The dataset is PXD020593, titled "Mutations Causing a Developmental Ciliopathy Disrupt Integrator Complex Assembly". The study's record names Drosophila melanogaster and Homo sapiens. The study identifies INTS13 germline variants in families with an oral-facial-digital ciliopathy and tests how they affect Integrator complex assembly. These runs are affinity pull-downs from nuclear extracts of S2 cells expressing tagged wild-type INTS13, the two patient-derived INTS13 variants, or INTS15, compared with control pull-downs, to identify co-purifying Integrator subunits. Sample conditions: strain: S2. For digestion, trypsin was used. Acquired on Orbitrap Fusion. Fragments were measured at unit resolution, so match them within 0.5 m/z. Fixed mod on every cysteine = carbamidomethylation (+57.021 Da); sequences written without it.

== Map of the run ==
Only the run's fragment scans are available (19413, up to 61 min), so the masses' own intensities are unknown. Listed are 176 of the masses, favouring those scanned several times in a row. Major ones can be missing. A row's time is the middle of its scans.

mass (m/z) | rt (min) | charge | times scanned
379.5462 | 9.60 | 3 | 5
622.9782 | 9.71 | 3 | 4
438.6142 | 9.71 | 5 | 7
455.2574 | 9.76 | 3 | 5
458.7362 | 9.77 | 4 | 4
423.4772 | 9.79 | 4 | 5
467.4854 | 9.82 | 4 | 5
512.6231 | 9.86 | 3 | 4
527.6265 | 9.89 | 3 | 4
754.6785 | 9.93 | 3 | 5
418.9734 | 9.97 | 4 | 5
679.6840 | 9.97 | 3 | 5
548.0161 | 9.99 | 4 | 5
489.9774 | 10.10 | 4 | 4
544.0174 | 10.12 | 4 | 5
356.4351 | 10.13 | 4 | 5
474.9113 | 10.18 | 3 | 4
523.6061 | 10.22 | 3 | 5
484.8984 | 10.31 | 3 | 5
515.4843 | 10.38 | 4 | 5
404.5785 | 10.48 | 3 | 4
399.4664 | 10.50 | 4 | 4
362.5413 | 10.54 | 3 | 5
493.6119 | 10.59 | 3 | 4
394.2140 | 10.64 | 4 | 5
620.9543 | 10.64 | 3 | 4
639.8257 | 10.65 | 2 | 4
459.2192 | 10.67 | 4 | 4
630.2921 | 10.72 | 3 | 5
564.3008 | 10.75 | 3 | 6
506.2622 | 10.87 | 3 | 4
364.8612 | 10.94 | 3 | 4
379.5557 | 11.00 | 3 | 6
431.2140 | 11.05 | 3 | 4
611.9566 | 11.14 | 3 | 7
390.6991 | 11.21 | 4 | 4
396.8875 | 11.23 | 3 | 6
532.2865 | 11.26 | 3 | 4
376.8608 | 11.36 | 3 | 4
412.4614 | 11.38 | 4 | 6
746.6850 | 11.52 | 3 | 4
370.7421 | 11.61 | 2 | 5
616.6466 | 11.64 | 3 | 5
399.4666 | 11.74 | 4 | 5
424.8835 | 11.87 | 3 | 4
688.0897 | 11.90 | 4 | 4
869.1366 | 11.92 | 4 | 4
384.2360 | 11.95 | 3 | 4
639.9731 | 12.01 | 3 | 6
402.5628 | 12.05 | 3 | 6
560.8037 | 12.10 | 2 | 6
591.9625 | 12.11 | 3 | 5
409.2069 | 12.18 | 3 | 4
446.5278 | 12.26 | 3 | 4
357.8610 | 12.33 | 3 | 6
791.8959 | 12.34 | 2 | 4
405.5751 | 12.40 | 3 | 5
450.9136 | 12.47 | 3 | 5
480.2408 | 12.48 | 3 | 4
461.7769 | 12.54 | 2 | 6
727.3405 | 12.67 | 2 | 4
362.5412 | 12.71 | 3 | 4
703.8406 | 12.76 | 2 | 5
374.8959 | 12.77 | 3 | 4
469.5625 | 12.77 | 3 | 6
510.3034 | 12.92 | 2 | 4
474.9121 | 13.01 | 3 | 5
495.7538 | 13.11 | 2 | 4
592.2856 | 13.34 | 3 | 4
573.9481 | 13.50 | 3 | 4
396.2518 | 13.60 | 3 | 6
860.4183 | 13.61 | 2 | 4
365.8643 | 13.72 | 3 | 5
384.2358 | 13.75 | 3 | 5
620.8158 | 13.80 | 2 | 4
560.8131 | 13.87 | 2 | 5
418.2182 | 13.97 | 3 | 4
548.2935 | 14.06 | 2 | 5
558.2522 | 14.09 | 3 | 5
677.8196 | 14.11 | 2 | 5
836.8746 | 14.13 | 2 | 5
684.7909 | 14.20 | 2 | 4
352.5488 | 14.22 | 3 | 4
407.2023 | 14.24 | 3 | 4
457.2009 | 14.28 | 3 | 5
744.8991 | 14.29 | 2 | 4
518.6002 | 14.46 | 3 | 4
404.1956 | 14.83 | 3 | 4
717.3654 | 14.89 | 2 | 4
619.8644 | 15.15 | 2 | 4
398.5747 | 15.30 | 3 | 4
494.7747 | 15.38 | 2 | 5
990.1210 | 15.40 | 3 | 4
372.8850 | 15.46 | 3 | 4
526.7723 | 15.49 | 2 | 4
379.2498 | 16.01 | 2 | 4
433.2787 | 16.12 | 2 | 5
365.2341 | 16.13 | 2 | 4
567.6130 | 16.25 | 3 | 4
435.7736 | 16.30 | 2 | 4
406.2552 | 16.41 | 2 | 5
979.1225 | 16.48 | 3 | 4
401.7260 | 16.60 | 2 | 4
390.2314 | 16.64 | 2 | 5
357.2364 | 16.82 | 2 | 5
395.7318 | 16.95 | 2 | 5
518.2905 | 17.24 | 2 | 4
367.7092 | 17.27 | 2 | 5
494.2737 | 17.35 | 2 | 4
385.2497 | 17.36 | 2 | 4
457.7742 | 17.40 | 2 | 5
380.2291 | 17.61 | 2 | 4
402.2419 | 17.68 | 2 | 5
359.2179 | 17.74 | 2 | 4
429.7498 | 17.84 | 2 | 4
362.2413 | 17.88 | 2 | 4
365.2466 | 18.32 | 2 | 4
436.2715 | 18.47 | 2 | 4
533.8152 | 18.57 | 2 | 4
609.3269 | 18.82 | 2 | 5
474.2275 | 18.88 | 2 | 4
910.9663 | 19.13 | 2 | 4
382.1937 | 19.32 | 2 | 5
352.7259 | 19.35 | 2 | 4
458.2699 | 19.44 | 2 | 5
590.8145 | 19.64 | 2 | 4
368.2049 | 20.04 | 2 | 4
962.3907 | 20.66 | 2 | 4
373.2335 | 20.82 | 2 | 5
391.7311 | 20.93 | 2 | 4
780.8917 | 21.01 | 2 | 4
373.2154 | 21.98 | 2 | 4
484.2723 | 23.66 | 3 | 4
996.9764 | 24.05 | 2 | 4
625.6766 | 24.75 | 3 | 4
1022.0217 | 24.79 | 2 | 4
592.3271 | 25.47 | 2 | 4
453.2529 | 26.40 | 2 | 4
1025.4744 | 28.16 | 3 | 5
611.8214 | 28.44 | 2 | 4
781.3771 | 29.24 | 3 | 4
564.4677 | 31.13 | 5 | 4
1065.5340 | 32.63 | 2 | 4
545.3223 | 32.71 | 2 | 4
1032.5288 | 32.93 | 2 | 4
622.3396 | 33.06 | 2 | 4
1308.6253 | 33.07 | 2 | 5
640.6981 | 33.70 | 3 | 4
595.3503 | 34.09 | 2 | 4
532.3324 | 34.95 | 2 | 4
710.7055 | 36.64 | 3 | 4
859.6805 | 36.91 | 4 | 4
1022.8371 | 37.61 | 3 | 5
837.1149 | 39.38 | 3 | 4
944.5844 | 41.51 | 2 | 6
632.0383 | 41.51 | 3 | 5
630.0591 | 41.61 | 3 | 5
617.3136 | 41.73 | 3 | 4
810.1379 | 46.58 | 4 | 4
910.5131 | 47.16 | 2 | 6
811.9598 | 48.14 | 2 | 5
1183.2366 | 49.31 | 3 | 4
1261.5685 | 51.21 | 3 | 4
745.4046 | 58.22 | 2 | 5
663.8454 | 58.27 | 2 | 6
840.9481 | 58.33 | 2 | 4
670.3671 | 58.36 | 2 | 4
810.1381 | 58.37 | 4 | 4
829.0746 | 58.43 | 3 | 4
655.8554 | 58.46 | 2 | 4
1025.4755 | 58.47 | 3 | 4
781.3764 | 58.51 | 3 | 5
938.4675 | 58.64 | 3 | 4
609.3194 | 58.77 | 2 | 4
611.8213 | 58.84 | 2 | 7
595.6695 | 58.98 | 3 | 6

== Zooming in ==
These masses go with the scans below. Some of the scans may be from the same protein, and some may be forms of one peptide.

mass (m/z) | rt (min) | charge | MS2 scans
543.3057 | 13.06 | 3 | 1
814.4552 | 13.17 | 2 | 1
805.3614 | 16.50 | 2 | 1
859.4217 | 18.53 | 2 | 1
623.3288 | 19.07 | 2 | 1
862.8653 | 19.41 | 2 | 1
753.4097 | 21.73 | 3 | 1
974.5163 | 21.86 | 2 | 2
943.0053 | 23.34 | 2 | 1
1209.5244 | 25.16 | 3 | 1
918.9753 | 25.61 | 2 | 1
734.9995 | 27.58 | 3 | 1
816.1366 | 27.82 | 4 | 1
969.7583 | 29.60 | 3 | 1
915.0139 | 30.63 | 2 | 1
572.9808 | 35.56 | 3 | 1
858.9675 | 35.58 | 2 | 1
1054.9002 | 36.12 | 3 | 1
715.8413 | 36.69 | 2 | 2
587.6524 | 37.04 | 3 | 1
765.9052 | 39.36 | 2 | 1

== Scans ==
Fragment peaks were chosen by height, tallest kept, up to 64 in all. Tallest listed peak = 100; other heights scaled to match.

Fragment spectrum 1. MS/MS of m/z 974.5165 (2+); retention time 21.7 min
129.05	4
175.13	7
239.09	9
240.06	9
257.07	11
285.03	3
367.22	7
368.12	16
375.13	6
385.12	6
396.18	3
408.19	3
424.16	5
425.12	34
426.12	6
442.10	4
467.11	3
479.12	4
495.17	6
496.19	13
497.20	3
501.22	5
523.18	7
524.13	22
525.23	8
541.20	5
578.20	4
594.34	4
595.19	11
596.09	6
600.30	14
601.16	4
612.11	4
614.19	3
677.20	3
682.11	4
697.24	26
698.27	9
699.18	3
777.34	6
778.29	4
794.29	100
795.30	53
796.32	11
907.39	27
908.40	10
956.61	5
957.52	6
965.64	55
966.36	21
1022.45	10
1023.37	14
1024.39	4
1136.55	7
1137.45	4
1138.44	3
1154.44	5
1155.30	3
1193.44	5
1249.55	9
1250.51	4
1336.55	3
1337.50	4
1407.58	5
Candidate sequences: {"QQQGVASGGLDLPPPQTVR": "99%"}
Identified fragments:
175.13  y1
375.13  y3
600.30  y5
697.24  y6
794.29  y7
907.39  y8
1022.45  y9
1249.55  y12
1336.55  y13
1407.58  y14
257.07  b2
385.12  b3
442.10  b4
541.20  b5
612.11  b6
1154.44  b12
777.34  y7-17
239.09  b2-18
240.06  b2-17
367.22  b3-18
368.12  b3-17
424.16  b4-18
425.12  b4-17
523.18  b5-18
524.13  b5-17
594.34  b6-18
595.19  b6-17
682.11  b7-17
1023.37  b11-18
1136.55  b12-18
965.64  precursor-18^2
966.36  precursor-17^2
426.12  b4-17 isotope
525.23  b5-17 isotope
601.16  y5 isotope
698.27  y6 isotope
778.29  y7-17 isotope
795.30  y7 isotope
1155.30  b12 isotope
1250.51  y12 isotope

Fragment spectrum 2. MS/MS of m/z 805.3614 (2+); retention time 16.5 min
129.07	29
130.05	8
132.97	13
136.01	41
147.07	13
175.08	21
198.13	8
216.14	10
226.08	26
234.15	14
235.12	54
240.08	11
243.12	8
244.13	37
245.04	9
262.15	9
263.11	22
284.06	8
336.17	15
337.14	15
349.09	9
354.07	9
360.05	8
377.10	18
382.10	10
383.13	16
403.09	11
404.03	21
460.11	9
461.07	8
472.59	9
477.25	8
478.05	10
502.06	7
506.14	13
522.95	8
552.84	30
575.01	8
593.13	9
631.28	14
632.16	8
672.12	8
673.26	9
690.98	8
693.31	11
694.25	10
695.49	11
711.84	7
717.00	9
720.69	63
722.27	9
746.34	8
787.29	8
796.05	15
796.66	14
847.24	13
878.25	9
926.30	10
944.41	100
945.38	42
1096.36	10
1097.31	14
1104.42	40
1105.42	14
Candidate sequences: {"YVNECPTDEVVER": "99%"}
Identified fragments:
175.08  y1
403.09  y3
502.06  y4
631.28  y5
746.34  y6
944.41  y8
1104.42  y9
552.84  y9^2
263.11  b2
377.10  b3
506.14  b4
360.05  b3-17
235.12  a2
349.09  a3
847.24  b7-17 or y7
945.38  y8 isotope
1105.42  y9 isotope

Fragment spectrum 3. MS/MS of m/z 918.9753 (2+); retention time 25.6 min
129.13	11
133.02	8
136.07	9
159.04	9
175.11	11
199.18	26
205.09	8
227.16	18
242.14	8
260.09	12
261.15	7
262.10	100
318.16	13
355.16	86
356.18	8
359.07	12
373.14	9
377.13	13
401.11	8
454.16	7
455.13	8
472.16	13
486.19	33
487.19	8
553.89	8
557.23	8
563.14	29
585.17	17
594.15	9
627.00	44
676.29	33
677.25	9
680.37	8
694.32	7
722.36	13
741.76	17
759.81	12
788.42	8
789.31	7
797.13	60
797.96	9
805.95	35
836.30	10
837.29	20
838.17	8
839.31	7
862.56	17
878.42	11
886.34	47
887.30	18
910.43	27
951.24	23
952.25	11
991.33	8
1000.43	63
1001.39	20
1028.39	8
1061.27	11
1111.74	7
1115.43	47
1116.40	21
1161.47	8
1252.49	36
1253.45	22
Candidate sequences: {"LIQMVHDNPILWDSR": "99%"}
Identified fragments:
175.11  y1
262.10  y2
377.13  y3
563.14  y4
676.29  y5
789.31  y6
886.34  y7
1000.43  y8
1115.43  y9
1252.49  y10
627.00  y10^2
741.76  y12^2
805.95  y13^2
862.56  y14^2
227.16  b2
355.16  b3
486.19  b4
585.17  b5
722.36  b6
837.29  b7
951.24  b8
1161.47  b10
788.42  b13^2
359.07  y3-18
199.18  a2
557.23  a5
694.32  a6
159.04  immonium W
356.18  b3 isotope
487.19  b4 isotope
677.25  y5 isotope
838.17  b7 isotope
887.30  y7 isotope
952.25  b8 isotope
1001.39  y8 isotope
1116.40  y9 isotope
1253.45  y10 isotope

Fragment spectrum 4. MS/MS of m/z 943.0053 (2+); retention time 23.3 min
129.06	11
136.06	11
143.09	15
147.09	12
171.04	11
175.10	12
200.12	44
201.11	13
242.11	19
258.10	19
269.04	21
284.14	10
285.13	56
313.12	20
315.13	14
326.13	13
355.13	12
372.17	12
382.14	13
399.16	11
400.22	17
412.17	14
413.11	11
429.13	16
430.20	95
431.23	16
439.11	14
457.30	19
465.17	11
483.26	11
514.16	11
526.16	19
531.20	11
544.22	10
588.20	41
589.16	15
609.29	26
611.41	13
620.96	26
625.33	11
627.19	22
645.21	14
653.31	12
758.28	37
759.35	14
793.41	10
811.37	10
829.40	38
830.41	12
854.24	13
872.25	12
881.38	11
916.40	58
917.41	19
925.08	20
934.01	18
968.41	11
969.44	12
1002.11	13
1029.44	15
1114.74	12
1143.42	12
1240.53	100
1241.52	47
Candidate sequences: {"AAGLSGSTPNLSAGLGTPSVK": "99%"}
Identified fragments:
147.09  y1
430.20  y4
531.20  y5
588.20  y6
758.28  y8
829.40  y9
916.40  y10
1029.44  y11
1143.42  y12
1240.53  y13
620.96  y13^2
143.09  b2
200.12  b3
313.12  b4
400.22  b5
457.30  b6
544.22  b7
645.21  b8
969.44  b11
129.06  y1-18
315.13  y3-18
412.17  y4-18
514.16  y5-17
811.37  y9-18
382.14  b5-18
439.11  b6-18
526.16  b7-18
627.19  b8-18
285.13  a4
372.17  a5
429.13  a6
934.01  precursor-18^2
431.23  y4 isotope
589.16  y6 isotope
759.35  y8 isotope
830.41  y9 isotope
917.41  y10 isotope
1241.52  y13 isotope

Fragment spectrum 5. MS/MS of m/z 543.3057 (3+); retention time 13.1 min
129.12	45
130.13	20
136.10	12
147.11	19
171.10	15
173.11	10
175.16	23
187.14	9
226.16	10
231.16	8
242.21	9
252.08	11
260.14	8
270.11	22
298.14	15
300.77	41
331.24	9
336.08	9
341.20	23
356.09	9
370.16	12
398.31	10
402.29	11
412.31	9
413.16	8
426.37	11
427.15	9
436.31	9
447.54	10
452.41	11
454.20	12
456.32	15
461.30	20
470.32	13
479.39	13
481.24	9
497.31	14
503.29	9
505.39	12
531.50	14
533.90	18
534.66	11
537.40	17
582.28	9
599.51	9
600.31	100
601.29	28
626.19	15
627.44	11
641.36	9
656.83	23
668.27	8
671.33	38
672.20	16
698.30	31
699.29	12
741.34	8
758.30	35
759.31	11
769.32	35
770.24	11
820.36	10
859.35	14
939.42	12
Candidate sequences: {"KPATVSGGATSAPTAALK": "99%"}
Identified fragments:
147.11  y1
260.14  y2
331.24  y3
402.29  y4
503.29  y5
600.31  y6
300.77  y6^2
671.33  y7
758.30  y8
859.35  y9
226.16  b2
497.31  b5
641.36  b7
698.30  b8
769.32  b9
479.39  b11^2
129.12  y1-18
582.28  y6-18
939.42  b11-18
470.32  b11-18^2
370.16  a4
537.40  precursor-18^3
601.29  y6 isotope
672.20  y7 isotope
699.29  b8 isotope
759.31  y8 isotope
770.24  b9 isotope

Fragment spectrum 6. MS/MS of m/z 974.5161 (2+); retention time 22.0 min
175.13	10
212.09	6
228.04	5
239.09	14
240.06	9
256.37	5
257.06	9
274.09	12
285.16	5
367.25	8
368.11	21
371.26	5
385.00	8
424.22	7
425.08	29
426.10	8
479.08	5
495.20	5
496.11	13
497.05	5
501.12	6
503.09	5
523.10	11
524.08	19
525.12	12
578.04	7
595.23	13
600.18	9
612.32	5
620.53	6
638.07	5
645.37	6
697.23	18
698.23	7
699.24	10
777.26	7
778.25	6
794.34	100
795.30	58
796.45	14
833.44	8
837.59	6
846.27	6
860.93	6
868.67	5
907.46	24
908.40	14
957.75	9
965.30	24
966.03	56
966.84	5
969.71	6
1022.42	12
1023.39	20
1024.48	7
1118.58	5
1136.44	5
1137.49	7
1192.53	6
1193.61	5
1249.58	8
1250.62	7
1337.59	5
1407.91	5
Same precursor as scan 1 and at about the same time. The peaks in common include that scan's b6, y1, y5, y6, y7, y8, y9 and y12.
Candidate sequences: {"QQQGVASGGLDLPPPQTVR": "99%"}
Identified fragments:
175.13  y1
274.09  y2
600.18  y5
697.23  y6
794.34  y7
907.46  y8
1022.42  y9
1192.53  y11
1249.58  y12
846.27  y17^2
257.06  b2
385.00  b3
612.32  b6
699.24  b7
777.26  y7-17
1118.58  y10-17
239.09  b2-18
368.11  b3-17
424.22  b4-18
425.08  b4-17
523.10  b5-18
524.08  b5-17
595.23  b6-17
1023.39  b11-18
1136.44  b12-18
1137.49  b12-17
965.30  precursor-18^2
426.10  b4-17 isotope
698.23  y6 isotope
795.30  y7 isotope
1193.61  y11 isotope
1250.62  y12 isotope

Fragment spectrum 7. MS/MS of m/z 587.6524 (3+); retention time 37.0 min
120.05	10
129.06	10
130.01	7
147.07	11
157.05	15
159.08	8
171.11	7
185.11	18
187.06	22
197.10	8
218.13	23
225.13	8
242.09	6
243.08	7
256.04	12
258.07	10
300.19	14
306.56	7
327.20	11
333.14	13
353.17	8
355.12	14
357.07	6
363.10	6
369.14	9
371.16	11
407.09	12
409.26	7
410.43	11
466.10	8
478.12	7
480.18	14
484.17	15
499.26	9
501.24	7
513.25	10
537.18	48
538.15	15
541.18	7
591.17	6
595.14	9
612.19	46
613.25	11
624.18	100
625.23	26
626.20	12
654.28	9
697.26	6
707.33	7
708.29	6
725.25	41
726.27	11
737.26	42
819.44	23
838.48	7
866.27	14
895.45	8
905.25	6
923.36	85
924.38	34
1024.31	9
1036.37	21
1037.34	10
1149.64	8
Candidate sequences: {"LAAVEQLLGEISGFDAK": "99%"}
Identified fragments:
147.07  y1
218.13  y2
333.14  y3
480.18  y4
537.18  y5
624.18  y6
737.26  y7
369.14  y7^2
866.27  y8
923.36  y9
1036.37  y10
1149.64  y11
185.11  b2
256.04  b3
355.12  b4
484.17  b5
612.19  b6
306.56  b6^2
725.25  b7
363.10  b7^2
838.48  b8
895.45  b9
513.25  b10^2
905.25  y9-18
466.10  b5-18
595.14  b6-17
707.33  b7-18
157.05  a2
697.26  a7
120.05  immonium F
538.15  y5 isotope
613.25  b6 isotope
625.23  y6 isotope
726.27  b7 isotope
924.38  y9 isotope
1037.34  y10 isotope

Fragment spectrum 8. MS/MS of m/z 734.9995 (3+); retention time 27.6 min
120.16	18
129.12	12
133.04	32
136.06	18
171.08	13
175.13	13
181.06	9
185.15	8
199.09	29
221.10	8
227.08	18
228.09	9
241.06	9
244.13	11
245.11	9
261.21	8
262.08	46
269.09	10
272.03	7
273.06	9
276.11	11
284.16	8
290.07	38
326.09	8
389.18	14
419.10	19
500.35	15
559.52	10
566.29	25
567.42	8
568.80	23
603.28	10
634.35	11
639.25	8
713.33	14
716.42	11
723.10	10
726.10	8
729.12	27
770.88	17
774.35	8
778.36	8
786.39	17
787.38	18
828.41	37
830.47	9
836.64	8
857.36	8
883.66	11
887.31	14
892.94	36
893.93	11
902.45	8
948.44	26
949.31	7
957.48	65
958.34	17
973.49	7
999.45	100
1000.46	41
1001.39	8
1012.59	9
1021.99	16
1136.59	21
Candidate sequences: {"CEEEDCIMHPDALTILTR": "99%"}
Identified fragments:
175.13  y1
276.11  y2
389.18  y3
603.28  y5
716.42  y6
787.38  y7
902.45  y8
999.45  y9
500.35  y9^2
1136.59  y10
568.80  y10^2
634.35  y11^2
770.88  y13^2
828.41  y14^2
892.94  y15^2
957.48  y16^2
1021.99  y17^2
290.07  b2
419.10  b3
948.44  y16-18^2
272.03  b2-18
133.04  a1
262.08  a2
729.12  precursor-18^3
1000.46  y9 isotope

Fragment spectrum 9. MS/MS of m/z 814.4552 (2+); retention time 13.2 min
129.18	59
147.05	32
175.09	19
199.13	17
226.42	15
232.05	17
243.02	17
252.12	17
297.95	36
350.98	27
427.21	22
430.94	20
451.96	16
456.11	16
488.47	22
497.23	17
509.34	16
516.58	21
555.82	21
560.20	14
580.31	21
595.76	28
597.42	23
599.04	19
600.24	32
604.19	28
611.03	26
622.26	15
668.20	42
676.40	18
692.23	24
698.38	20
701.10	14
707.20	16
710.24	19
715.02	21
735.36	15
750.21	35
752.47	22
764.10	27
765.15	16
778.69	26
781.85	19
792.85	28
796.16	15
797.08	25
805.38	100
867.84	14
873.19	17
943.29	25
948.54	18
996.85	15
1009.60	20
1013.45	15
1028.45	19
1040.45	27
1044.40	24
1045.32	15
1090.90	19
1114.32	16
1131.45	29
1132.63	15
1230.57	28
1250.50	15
Same neutral mass as scan 5, in a different charge state and at about the same time. The peaks in common include scan 5's b5, b8, y1 and y6.
Candidate sequences: {"KPATVSGGATSAPTAALK": "90%"}
Identified fragments:
147.05  y1
600.24  y6
1044.40  y12
1131.45  y13
1230.57  y14
750.21  y17^2
497.23  b5
698.38  b8
1028.45  b12
243.02  y2-17
805.38  precursor-18^2
1045.32  y12 isotope
1132.63  y13 isotope

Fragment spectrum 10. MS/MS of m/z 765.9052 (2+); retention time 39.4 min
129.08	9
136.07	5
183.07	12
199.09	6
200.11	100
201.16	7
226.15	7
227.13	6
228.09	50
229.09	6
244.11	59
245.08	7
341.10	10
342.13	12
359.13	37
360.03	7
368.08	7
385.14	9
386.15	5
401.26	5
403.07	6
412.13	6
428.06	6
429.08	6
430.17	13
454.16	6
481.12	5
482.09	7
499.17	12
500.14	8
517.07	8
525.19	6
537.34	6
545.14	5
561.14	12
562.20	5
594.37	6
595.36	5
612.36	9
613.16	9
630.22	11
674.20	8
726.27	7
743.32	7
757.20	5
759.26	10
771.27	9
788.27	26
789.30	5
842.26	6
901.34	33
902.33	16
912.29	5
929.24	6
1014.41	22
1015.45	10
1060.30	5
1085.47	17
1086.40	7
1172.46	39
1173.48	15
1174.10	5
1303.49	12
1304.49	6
Candidate sequences: {"NLMSALLNLMADPK": "99%"}
Identified fragments:
244.11  y2
430.17  y4
561.14  y5
674.20  y6
788.27  y7
901.34  y8
1014.41  y9
1085.47  y10
1303.49  y12
228.09  b2
517.07  b5
630.22  b6
743.32  b7
129.08  y1-18
412.13  y4-18
771.27  y7-17
428.06  b4-18
429.08  b4-17
499.17  b5-18
613.16  b6-17
726.27  b7-17
200.11  a2
341.10  y3-18 or b3-18
342.13  y3-17 or b3-17
359.13  y3 or b3
1172.46  y11 or b11
562.20  y5 isotope
789.30  y7 isotope
902.33  y8 isotope
1015.45  y9 isotope
1086.40  y10 isotope
1304.49  y12 isotope

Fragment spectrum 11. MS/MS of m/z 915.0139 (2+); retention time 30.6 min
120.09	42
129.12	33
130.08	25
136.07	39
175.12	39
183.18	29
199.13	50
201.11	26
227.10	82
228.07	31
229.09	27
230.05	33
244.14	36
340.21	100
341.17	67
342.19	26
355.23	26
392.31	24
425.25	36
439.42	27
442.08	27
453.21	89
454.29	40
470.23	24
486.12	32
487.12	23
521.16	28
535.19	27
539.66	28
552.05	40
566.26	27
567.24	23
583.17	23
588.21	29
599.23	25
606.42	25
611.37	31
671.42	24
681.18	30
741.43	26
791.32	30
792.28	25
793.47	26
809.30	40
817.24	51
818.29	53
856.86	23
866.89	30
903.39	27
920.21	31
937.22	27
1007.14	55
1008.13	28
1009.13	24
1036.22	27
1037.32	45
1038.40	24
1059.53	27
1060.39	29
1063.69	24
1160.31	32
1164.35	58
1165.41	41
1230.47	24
Candidate sequences: {"ILLLLVQVQQCEGSTK": "99%"}
Identified fragments:
521.16  y5
681.18  y6
809.30  y7
937.22  y8
1164.35  y10
583.17  y10^2
227.10  b2
340.21  b3
453.21  b4
566.26  b5
793.47  b7
129.12  y1-18
199.13  a2
425.25  a4
1165.41  y10 isotope

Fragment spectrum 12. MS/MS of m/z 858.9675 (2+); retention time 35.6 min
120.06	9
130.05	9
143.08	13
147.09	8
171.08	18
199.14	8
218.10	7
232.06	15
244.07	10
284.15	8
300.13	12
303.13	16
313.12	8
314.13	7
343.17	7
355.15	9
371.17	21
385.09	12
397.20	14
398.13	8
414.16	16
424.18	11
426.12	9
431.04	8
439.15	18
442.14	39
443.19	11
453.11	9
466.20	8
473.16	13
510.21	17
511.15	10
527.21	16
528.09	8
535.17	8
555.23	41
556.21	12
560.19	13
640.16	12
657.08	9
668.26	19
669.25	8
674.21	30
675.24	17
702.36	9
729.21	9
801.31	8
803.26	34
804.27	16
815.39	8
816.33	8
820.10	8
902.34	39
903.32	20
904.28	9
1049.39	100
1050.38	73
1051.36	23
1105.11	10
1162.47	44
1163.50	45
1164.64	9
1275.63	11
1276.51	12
Candidate sequences: {"GLEAALIFVENSGLAGR": "99%"}
Identified fragments:
232.06  y2
303.13  y3
473.16  y5
560.19  y6
674.21  y7
803.26  y8
902.34  y9
1049.39  y10
1162.47  y11
1275.63  y12
171.08  b2
300.13  b3
371.17  b4
442.14  b5
555.23  b6
668.26  b7
815.39  b8
424.18  b5-18
143.08  a2
343.17  a4
414.16  a5
527.21  a6
120.06  immonium F
443.19  b5 isotope
556.21  b6 isotope
669.25  b7 isotope
675.24  y7 isotope
804.27  y8 isotope
903.32  y9 isotope
1050.38  y10 isotope

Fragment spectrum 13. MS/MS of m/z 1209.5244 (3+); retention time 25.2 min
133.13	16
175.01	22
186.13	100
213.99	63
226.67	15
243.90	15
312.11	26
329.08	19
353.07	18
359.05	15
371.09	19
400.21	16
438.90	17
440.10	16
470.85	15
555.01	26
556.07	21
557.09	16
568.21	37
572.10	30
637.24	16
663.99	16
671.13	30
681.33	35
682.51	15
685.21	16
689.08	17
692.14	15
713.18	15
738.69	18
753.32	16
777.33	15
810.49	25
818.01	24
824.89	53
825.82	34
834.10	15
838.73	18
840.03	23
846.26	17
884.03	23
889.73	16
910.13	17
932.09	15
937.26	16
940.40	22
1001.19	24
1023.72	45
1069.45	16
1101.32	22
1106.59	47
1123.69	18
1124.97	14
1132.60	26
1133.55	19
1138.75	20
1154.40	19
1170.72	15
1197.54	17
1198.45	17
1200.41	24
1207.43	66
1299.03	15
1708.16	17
Candidate sequences: {"NVDQDVLEEGN[Deamidated]GHGDAVIDGDDYEEQMLQQHR": "85%", "anything else": "15%"}
Identified fragments:
175.01  y1
312.11  y2
568.21  y4
681.33  y5
940.40  y7
470.85  y7^2
1069.45  y8
1198.45  y9
738.69  y11^2
824.89  y13^2
1023.72  y17^2
1207.43  y21^2
1138.75  y30^3
213.99  b2
329.08  b3
572.10  b5
671.13  b6
186.13  a2
682.51  y5 isotope

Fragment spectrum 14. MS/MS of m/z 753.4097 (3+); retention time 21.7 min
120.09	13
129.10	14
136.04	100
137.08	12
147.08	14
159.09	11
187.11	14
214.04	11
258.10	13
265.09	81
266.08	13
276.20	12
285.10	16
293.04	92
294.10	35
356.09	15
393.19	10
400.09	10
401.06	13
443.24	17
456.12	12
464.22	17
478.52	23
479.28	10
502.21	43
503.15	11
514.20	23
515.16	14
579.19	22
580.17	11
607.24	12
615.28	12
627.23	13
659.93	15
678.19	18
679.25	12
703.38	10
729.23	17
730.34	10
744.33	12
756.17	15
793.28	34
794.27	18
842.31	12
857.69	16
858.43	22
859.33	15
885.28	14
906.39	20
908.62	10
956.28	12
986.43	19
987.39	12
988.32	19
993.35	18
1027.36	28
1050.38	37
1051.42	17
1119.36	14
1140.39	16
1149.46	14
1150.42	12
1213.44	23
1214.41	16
Candidate sequences: {"VNAASTPLVSPAGSFSTATVKPR": "90%"}
Identified fragments:
400.09  y3
659.93  y13^2
703.38  y14^2
502.21  y15^3
858.43  y17^2
908.62  y18^2
214.04  b2
285.10  b3
356.09  b4
443.24  b5
627.23  b14^2
120.09  immonium F

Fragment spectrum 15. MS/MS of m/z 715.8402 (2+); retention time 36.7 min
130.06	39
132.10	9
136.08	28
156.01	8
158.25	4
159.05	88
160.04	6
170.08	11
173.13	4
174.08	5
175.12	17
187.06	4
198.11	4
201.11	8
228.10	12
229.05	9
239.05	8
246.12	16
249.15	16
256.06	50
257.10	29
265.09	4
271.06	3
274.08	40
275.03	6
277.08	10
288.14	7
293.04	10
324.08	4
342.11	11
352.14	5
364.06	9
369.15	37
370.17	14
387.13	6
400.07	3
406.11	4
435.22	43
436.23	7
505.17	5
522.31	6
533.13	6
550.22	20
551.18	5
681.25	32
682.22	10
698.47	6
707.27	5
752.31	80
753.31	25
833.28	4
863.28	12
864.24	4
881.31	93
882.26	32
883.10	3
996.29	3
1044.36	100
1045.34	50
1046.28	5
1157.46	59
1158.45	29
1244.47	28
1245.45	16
Candidate sequences: {"WSLYEAMDFLR": "99%"}
Identified fragments:
175.12  y1
288.14  y2
435.22  y3
681.25  y5
752.31  y6
881.31  y7
1044.36  y8
1157.46  y9
1244.47  y10
274.08  b2
387.13  b3
996.29  b8
271.06  y2-17
256.06  b2-18
369.15  b3-18
863.28  b7-18
246.12  a2
522.31  a4
550.22  b4 or y4
136.08  immonium Y
436.23  y3 isotope
682.22  y5 isotope
753.31  y6 isotope
882.26  y7 isotope
1045.34  y8 isotope
1158.45  y9 isotope
1245.45  y10 isotope

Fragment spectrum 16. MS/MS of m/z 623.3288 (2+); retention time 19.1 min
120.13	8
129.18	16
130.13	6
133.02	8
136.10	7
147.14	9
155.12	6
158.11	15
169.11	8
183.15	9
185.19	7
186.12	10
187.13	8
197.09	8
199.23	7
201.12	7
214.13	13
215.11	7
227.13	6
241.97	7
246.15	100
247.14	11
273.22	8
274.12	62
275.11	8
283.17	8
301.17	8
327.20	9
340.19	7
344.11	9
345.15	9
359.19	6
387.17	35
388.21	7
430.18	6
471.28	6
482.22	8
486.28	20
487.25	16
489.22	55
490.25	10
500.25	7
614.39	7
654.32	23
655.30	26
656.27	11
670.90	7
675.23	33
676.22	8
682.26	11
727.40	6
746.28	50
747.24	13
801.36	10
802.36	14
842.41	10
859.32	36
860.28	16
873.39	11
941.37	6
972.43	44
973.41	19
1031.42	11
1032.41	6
Candidate sequences: {"CILLAGEPSTGK": "99%"}
Identified fragments:
147.14  y1
489.22  y5
675.23  y7
746.28  y8
859.32  y9
430.18  y9^2
972.43  y10
274.12  b2
387.17  b3
500.25  b4
941.37  b9
186.12  y2-18
842.41  y9-17
482.22  b4-18
133.02  a1
246.15  a2
359.19  a3
614.39  precursor-18^2
388.21  b3 isotope
490.25  y5 isotope
676.22  y7 isotope
747.24  y8 isotope
860.28  y9 isotope
973.41  y10 isotope

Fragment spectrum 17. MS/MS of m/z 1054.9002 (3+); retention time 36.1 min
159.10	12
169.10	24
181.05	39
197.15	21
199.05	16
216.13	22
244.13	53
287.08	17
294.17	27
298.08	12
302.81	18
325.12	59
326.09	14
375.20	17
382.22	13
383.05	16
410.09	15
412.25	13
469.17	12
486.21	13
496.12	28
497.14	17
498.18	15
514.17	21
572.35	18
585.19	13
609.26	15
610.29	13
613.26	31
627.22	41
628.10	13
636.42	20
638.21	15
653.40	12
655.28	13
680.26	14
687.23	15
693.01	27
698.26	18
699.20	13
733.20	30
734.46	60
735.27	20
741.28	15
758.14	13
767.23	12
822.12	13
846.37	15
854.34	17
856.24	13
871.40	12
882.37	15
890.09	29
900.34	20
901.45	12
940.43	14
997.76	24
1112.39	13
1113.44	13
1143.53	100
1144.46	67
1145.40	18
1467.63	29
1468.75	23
Candidate sequences: {"SQAGGLLASAANAGNTPTLPVQPSLLSSALMPK": "99%"}
Identified fragments:
244.13  y2
375.20  y3
733.20  y7
846.37  y8
1143.53  y11
572.35  y11^2
636.42  y12^2
1467.63  y14
734.46  y14^2
890.09  y17^2
940.43  y18^2
997.76  y19^2
216.13  b2
287.08  b3
514.17  b6
627.22  b7
698.26  b8
856.24  b10
1112.39  b13
693.01  b16^2
741.28  b17^2
199.05  b2-17
383.05  b5-18
496.12  b6-18
609.26  b7-18
680.26  b8-18
767.23  b9-18
486.21  a6
628.10  b7 isotope
1144.46  y11 isotope
1468.75  y14 isotope

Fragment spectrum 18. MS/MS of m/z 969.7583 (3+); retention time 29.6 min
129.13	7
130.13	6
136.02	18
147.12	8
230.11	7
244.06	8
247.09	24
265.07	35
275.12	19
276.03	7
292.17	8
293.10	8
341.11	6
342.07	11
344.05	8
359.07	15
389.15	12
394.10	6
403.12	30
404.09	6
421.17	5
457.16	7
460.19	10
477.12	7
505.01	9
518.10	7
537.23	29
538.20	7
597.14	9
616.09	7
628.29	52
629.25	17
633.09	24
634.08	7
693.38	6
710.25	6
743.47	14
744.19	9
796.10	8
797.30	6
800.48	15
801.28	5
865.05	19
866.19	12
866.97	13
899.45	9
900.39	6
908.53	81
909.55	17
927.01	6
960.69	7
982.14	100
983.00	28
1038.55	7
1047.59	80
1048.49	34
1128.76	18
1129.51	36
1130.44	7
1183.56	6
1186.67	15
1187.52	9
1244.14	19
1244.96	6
Candidate sequences: {"EYQDDYMFSEITEEVERDPAAGGGAK": "99%"}
Identified fragments:
147.12  y1
275.12  y3
389.15  y5
460.19  y6
628.29  y8
743.47  y9
899.45  y10
693.38  y14^2
744.19  y15^2
800.48  y16^2
865.05  y17^2
908.53  y18^2
982.14  y19^2
1047.59  y20^2
1129.51  y21^2
1186.67  y22^2
1244.14  y23^2
421.17  b3
1038.55  y20-18^2
403.12  b3-18
518.10  b4-18
633.09  b5-18
265.07  a2
136.02  immonium Y
629.25  y8 isotope
900.39  y10 isotope

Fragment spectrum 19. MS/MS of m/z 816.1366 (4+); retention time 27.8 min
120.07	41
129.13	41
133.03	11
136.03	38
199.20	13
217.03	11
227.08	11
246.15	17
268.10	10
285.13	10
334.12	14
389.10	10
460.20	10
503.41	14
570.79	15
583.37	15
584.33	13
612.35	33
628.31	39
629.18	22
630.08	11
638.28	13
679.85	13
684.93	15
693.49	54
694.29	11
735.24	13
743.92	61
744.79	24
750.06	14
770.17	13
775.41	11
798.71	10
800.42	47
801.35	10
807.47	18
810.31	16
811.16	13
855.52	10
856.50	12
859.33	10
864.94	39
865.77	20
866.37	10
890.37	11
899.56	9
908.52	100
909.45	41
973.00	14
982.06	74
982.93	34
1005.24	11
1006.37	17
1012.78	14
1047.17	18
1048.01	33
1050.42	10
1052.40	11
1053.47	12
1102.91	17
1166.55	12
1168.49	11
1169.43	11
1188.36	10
Against scan 18, the neutral mass is about 354.26 Da heavier. The peaks in common include that scan's y8, y10, y14^2, y15^2, y16^2, y17^2, y18^2 and y19^2. Shifted by that mass: that scan's b3 to 775.41 (b6 here).
Candidate sequences: {"ILKEYQDDYMFSEITEEVERDPAAGGGAK": "99%"}
Identified fragments:
389.10  y5
460.20  y6
628.31  y8
899.56  y10
693.49  y14^2
743.92  y15^2
800.42  y16^2
864.94  y17^2
908.52  y18^2
982.06  y19^2
1012.78  y27^3
1050.42  y28^3
227.08  b2
775.41  b6
890.37  b7
503.41  b8^2
1168.49  b9
129.13  y1-18
199.20  a2
120.07  immonium F
136.03  immonium Y

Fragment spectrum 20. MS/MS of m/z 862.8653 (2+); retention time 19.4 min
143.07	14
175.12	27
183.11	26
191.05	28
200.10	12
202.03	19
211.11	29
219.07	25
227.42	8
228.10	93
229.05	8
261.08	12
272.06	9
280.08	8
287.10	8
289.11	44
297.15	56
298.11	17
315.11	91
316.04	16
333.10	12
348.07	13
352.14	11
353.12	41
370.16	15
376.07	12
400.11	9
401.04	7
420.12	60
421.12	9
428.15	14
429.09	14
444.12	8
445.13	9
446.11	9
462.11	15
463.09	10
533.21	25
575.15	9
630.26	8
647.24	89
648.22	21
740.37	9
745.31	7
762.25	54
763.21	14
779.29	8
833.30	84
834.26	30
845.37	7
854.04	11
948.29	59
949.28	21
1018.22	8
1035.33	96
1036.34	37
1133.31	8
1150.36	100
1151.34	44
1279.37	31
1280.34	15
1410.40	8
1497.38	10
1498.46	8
Candidate sequences: {"LNSMEDSDADNLMNR": "99%"}
Identified fragments:
175.12  y1
289.11  y2
420.12  y3
533.21  y4
647.24  y5
762.25  y6
833.30  y7
948.29  y8
1035.33  y9
1150.36  y10
1279.37  y11
1410.40  y12
1497.38  y13
228.10  b2
315.11  b3
446.11  b4
575.15  b5
272.06  y2-17
630.26  y5-17
745.31  y6-17
1018.22  y9-17
1133.31  y10-17
740.37  y13-18^2
211.11  b2-17
297.15  b3-18
428.15  b4-18
200.10  a2
287.10  a3
854.04  precursor-18^2
421.12  y3 isotope
648.22  y5 isotope
763.21  y6 isotope
834.26  y7 isotope
949.28  y8 isotope
1036.34  y9 isotope
1151.34  y10 isotope
1280.34  y11 isotope
1498.46  y13 isotope

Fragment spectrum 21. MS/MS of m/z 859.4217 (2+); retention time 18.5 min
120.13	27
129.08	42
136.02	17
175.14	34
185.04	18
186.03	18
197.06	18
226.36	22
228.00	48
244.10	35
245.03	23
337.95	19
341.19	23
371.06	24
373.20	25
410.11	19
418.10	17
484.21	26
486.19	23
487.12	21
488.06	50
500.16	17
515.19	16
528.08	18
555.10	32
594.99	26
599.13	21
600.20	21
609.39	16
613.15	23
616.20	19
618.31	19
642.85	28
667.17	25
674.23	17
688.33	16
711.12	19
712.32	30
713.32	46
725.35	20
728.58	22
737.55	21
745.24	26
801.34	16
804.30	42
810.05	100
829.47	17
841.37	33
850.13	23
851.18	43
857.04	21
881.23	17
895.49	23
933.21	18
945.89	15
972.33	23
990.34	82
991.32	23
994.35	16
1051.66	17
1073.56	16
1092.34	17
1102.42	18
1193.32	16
Candidate sequences: {"LNLSSNVGEGEAEGSVR": "99%"}
Identified fragments:
175.14  y1
418.10  y4
618.31  y6
804.30  y8
933.21  y9
990.34  y10
228.00  b2
341.19  b3
515.19  b5
600.20  y6-18
972.33  y10-18
410.11  b4-18
851.18  precursor-17^2
991.32  y10 isotope

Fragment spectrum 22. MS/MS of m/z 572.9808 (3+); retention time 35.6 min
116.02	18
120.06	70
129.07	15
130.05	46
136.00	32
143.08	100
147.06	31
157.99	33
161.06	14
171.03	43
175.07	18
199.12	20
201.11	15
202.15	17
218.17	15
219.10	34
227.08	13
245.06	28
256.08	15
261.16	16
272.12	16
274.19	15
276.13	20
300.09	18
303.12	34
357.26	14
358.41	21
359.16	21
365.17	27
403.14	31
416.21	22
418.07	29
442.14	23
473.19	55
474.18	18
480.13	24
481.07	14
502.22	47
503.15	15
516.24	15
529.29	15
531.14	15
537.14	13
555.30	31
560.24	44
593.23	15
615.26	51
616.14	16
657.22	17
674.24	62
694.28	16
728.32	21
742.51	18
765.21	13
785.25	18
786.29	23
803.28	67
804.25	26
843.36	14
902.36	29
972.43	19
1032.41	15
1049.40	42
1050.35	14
The same neutral mass as scan 12, in a different charge state and at about the same time. Recurring here: that scan's b6, y3, y5, y6, y7, y8, y9 and y10.
Candidate sequences: {"GLEAALIFVENSGLAGR": "99%"}
Identified fragments:
175.07  y1
303.12  y3
416.21  y4
473.19  y5
560.24  y6
674.24  y7
803.28  y8
902.36  y9
1049.40  y10
171.03  b2
300.09  b3
442.14  b5
555.30  b6
157.99  y1-17
657.22  y7-17
786.29  y8-17
1032.41  y10-17
537.14  b6-18
143.08  a2
272.12  a3
120.06  immonium F
474.18  y5 isotope
804.25  y8 isotope
1050.35  y10 isotope

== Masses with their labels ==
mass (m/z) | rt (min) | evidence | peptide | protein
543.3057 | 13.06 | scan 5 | KPATVSGGATSAPTAALK | a variant or close relative of msps
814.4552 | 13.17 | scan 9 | KPATVSGGATSAPTAALK | a variant or close relative of msps
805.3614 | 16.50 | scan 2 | YVNECPTDEVVER | sowah
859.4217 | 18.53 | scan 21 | LNLSSNVGEGEAEGSVR | ttk
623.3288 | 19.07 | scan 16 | CILLAGEPSTGK | rept
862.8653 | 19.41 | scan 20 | LNSMEDSDADNLMNR | Mes2
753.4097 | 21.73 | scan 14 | VNAASTPLVSPAGSFSTATVKPR | ttk
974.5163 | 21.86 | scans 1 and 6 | QQQGVASGGLDLPPPQTVR | Mes2
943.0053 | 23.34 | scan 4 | AAGLSGSTPNLSAGLGTPSVK | ttk
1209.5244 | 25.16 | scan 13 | NVDQDVLEEGN[Deamidated]GHGDAVIDGDDYEEQMLQQHR | Mes2
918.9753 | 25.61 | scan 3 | LIQMVHDNPILWDSR | Mes2
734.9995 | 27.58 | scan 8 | CEEEDCIMHPDALTILTR | rept
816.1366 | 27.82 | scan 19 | ILKEYQDDYMFSEITEEVERDPAAGGGAK | rept
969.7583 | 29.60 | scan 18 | EYQDDYMFSEITEEVERDPAAGGGAK | rept
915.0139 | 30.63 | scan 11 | ILLLLVQVQQCEGSTK | Mes2
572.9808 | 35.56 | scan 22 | GLEAALIFVENSGLAGR | msps
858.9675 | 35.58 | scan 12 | GLEAALIFVENSGLAGR | msps
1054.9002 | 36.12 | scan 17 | SQAGGLLASAANAGNTPTLPVQPSLLSSALMPK | ttk
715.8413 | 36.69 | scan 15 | WSLYEAMDFLR | Mes2
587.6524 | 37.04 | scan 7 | LAAVEQLLGEISGFDAK | msps
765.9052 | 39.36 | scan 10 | NLMSALLNLMADPK | msps

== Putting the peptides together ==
- Scans 1, 3, 6, 11, 13, 15 and 20: 6 peptides of Mesoderm-expressed 2, isoform B (Mes2, Q9VNP3). These scans cover residues 63-77, 135-145, 339-370, 374-392 and 407-437 of its 437 residues.
- Scans 4, 14, 17 and 21: 4 peptides of Protein tramtrack, beta isoform (ttk, P17789). These scans cover residues 161-193, 398-420, 458-478 and 481-497 of its 643 residues.
- Scans 5, 7, 9, 10, 12 and 22: 4 peptides of Protein mini spindles (msps, Q9VEZ3) or of its close relatives.
- Scans 8, 16, 18 and 19: 4 peptides of RuvB-like helicase 2 (rept, Q9V3K3). These scans cover residues 68-79, 371-388 and 438-466 of its 481 residues.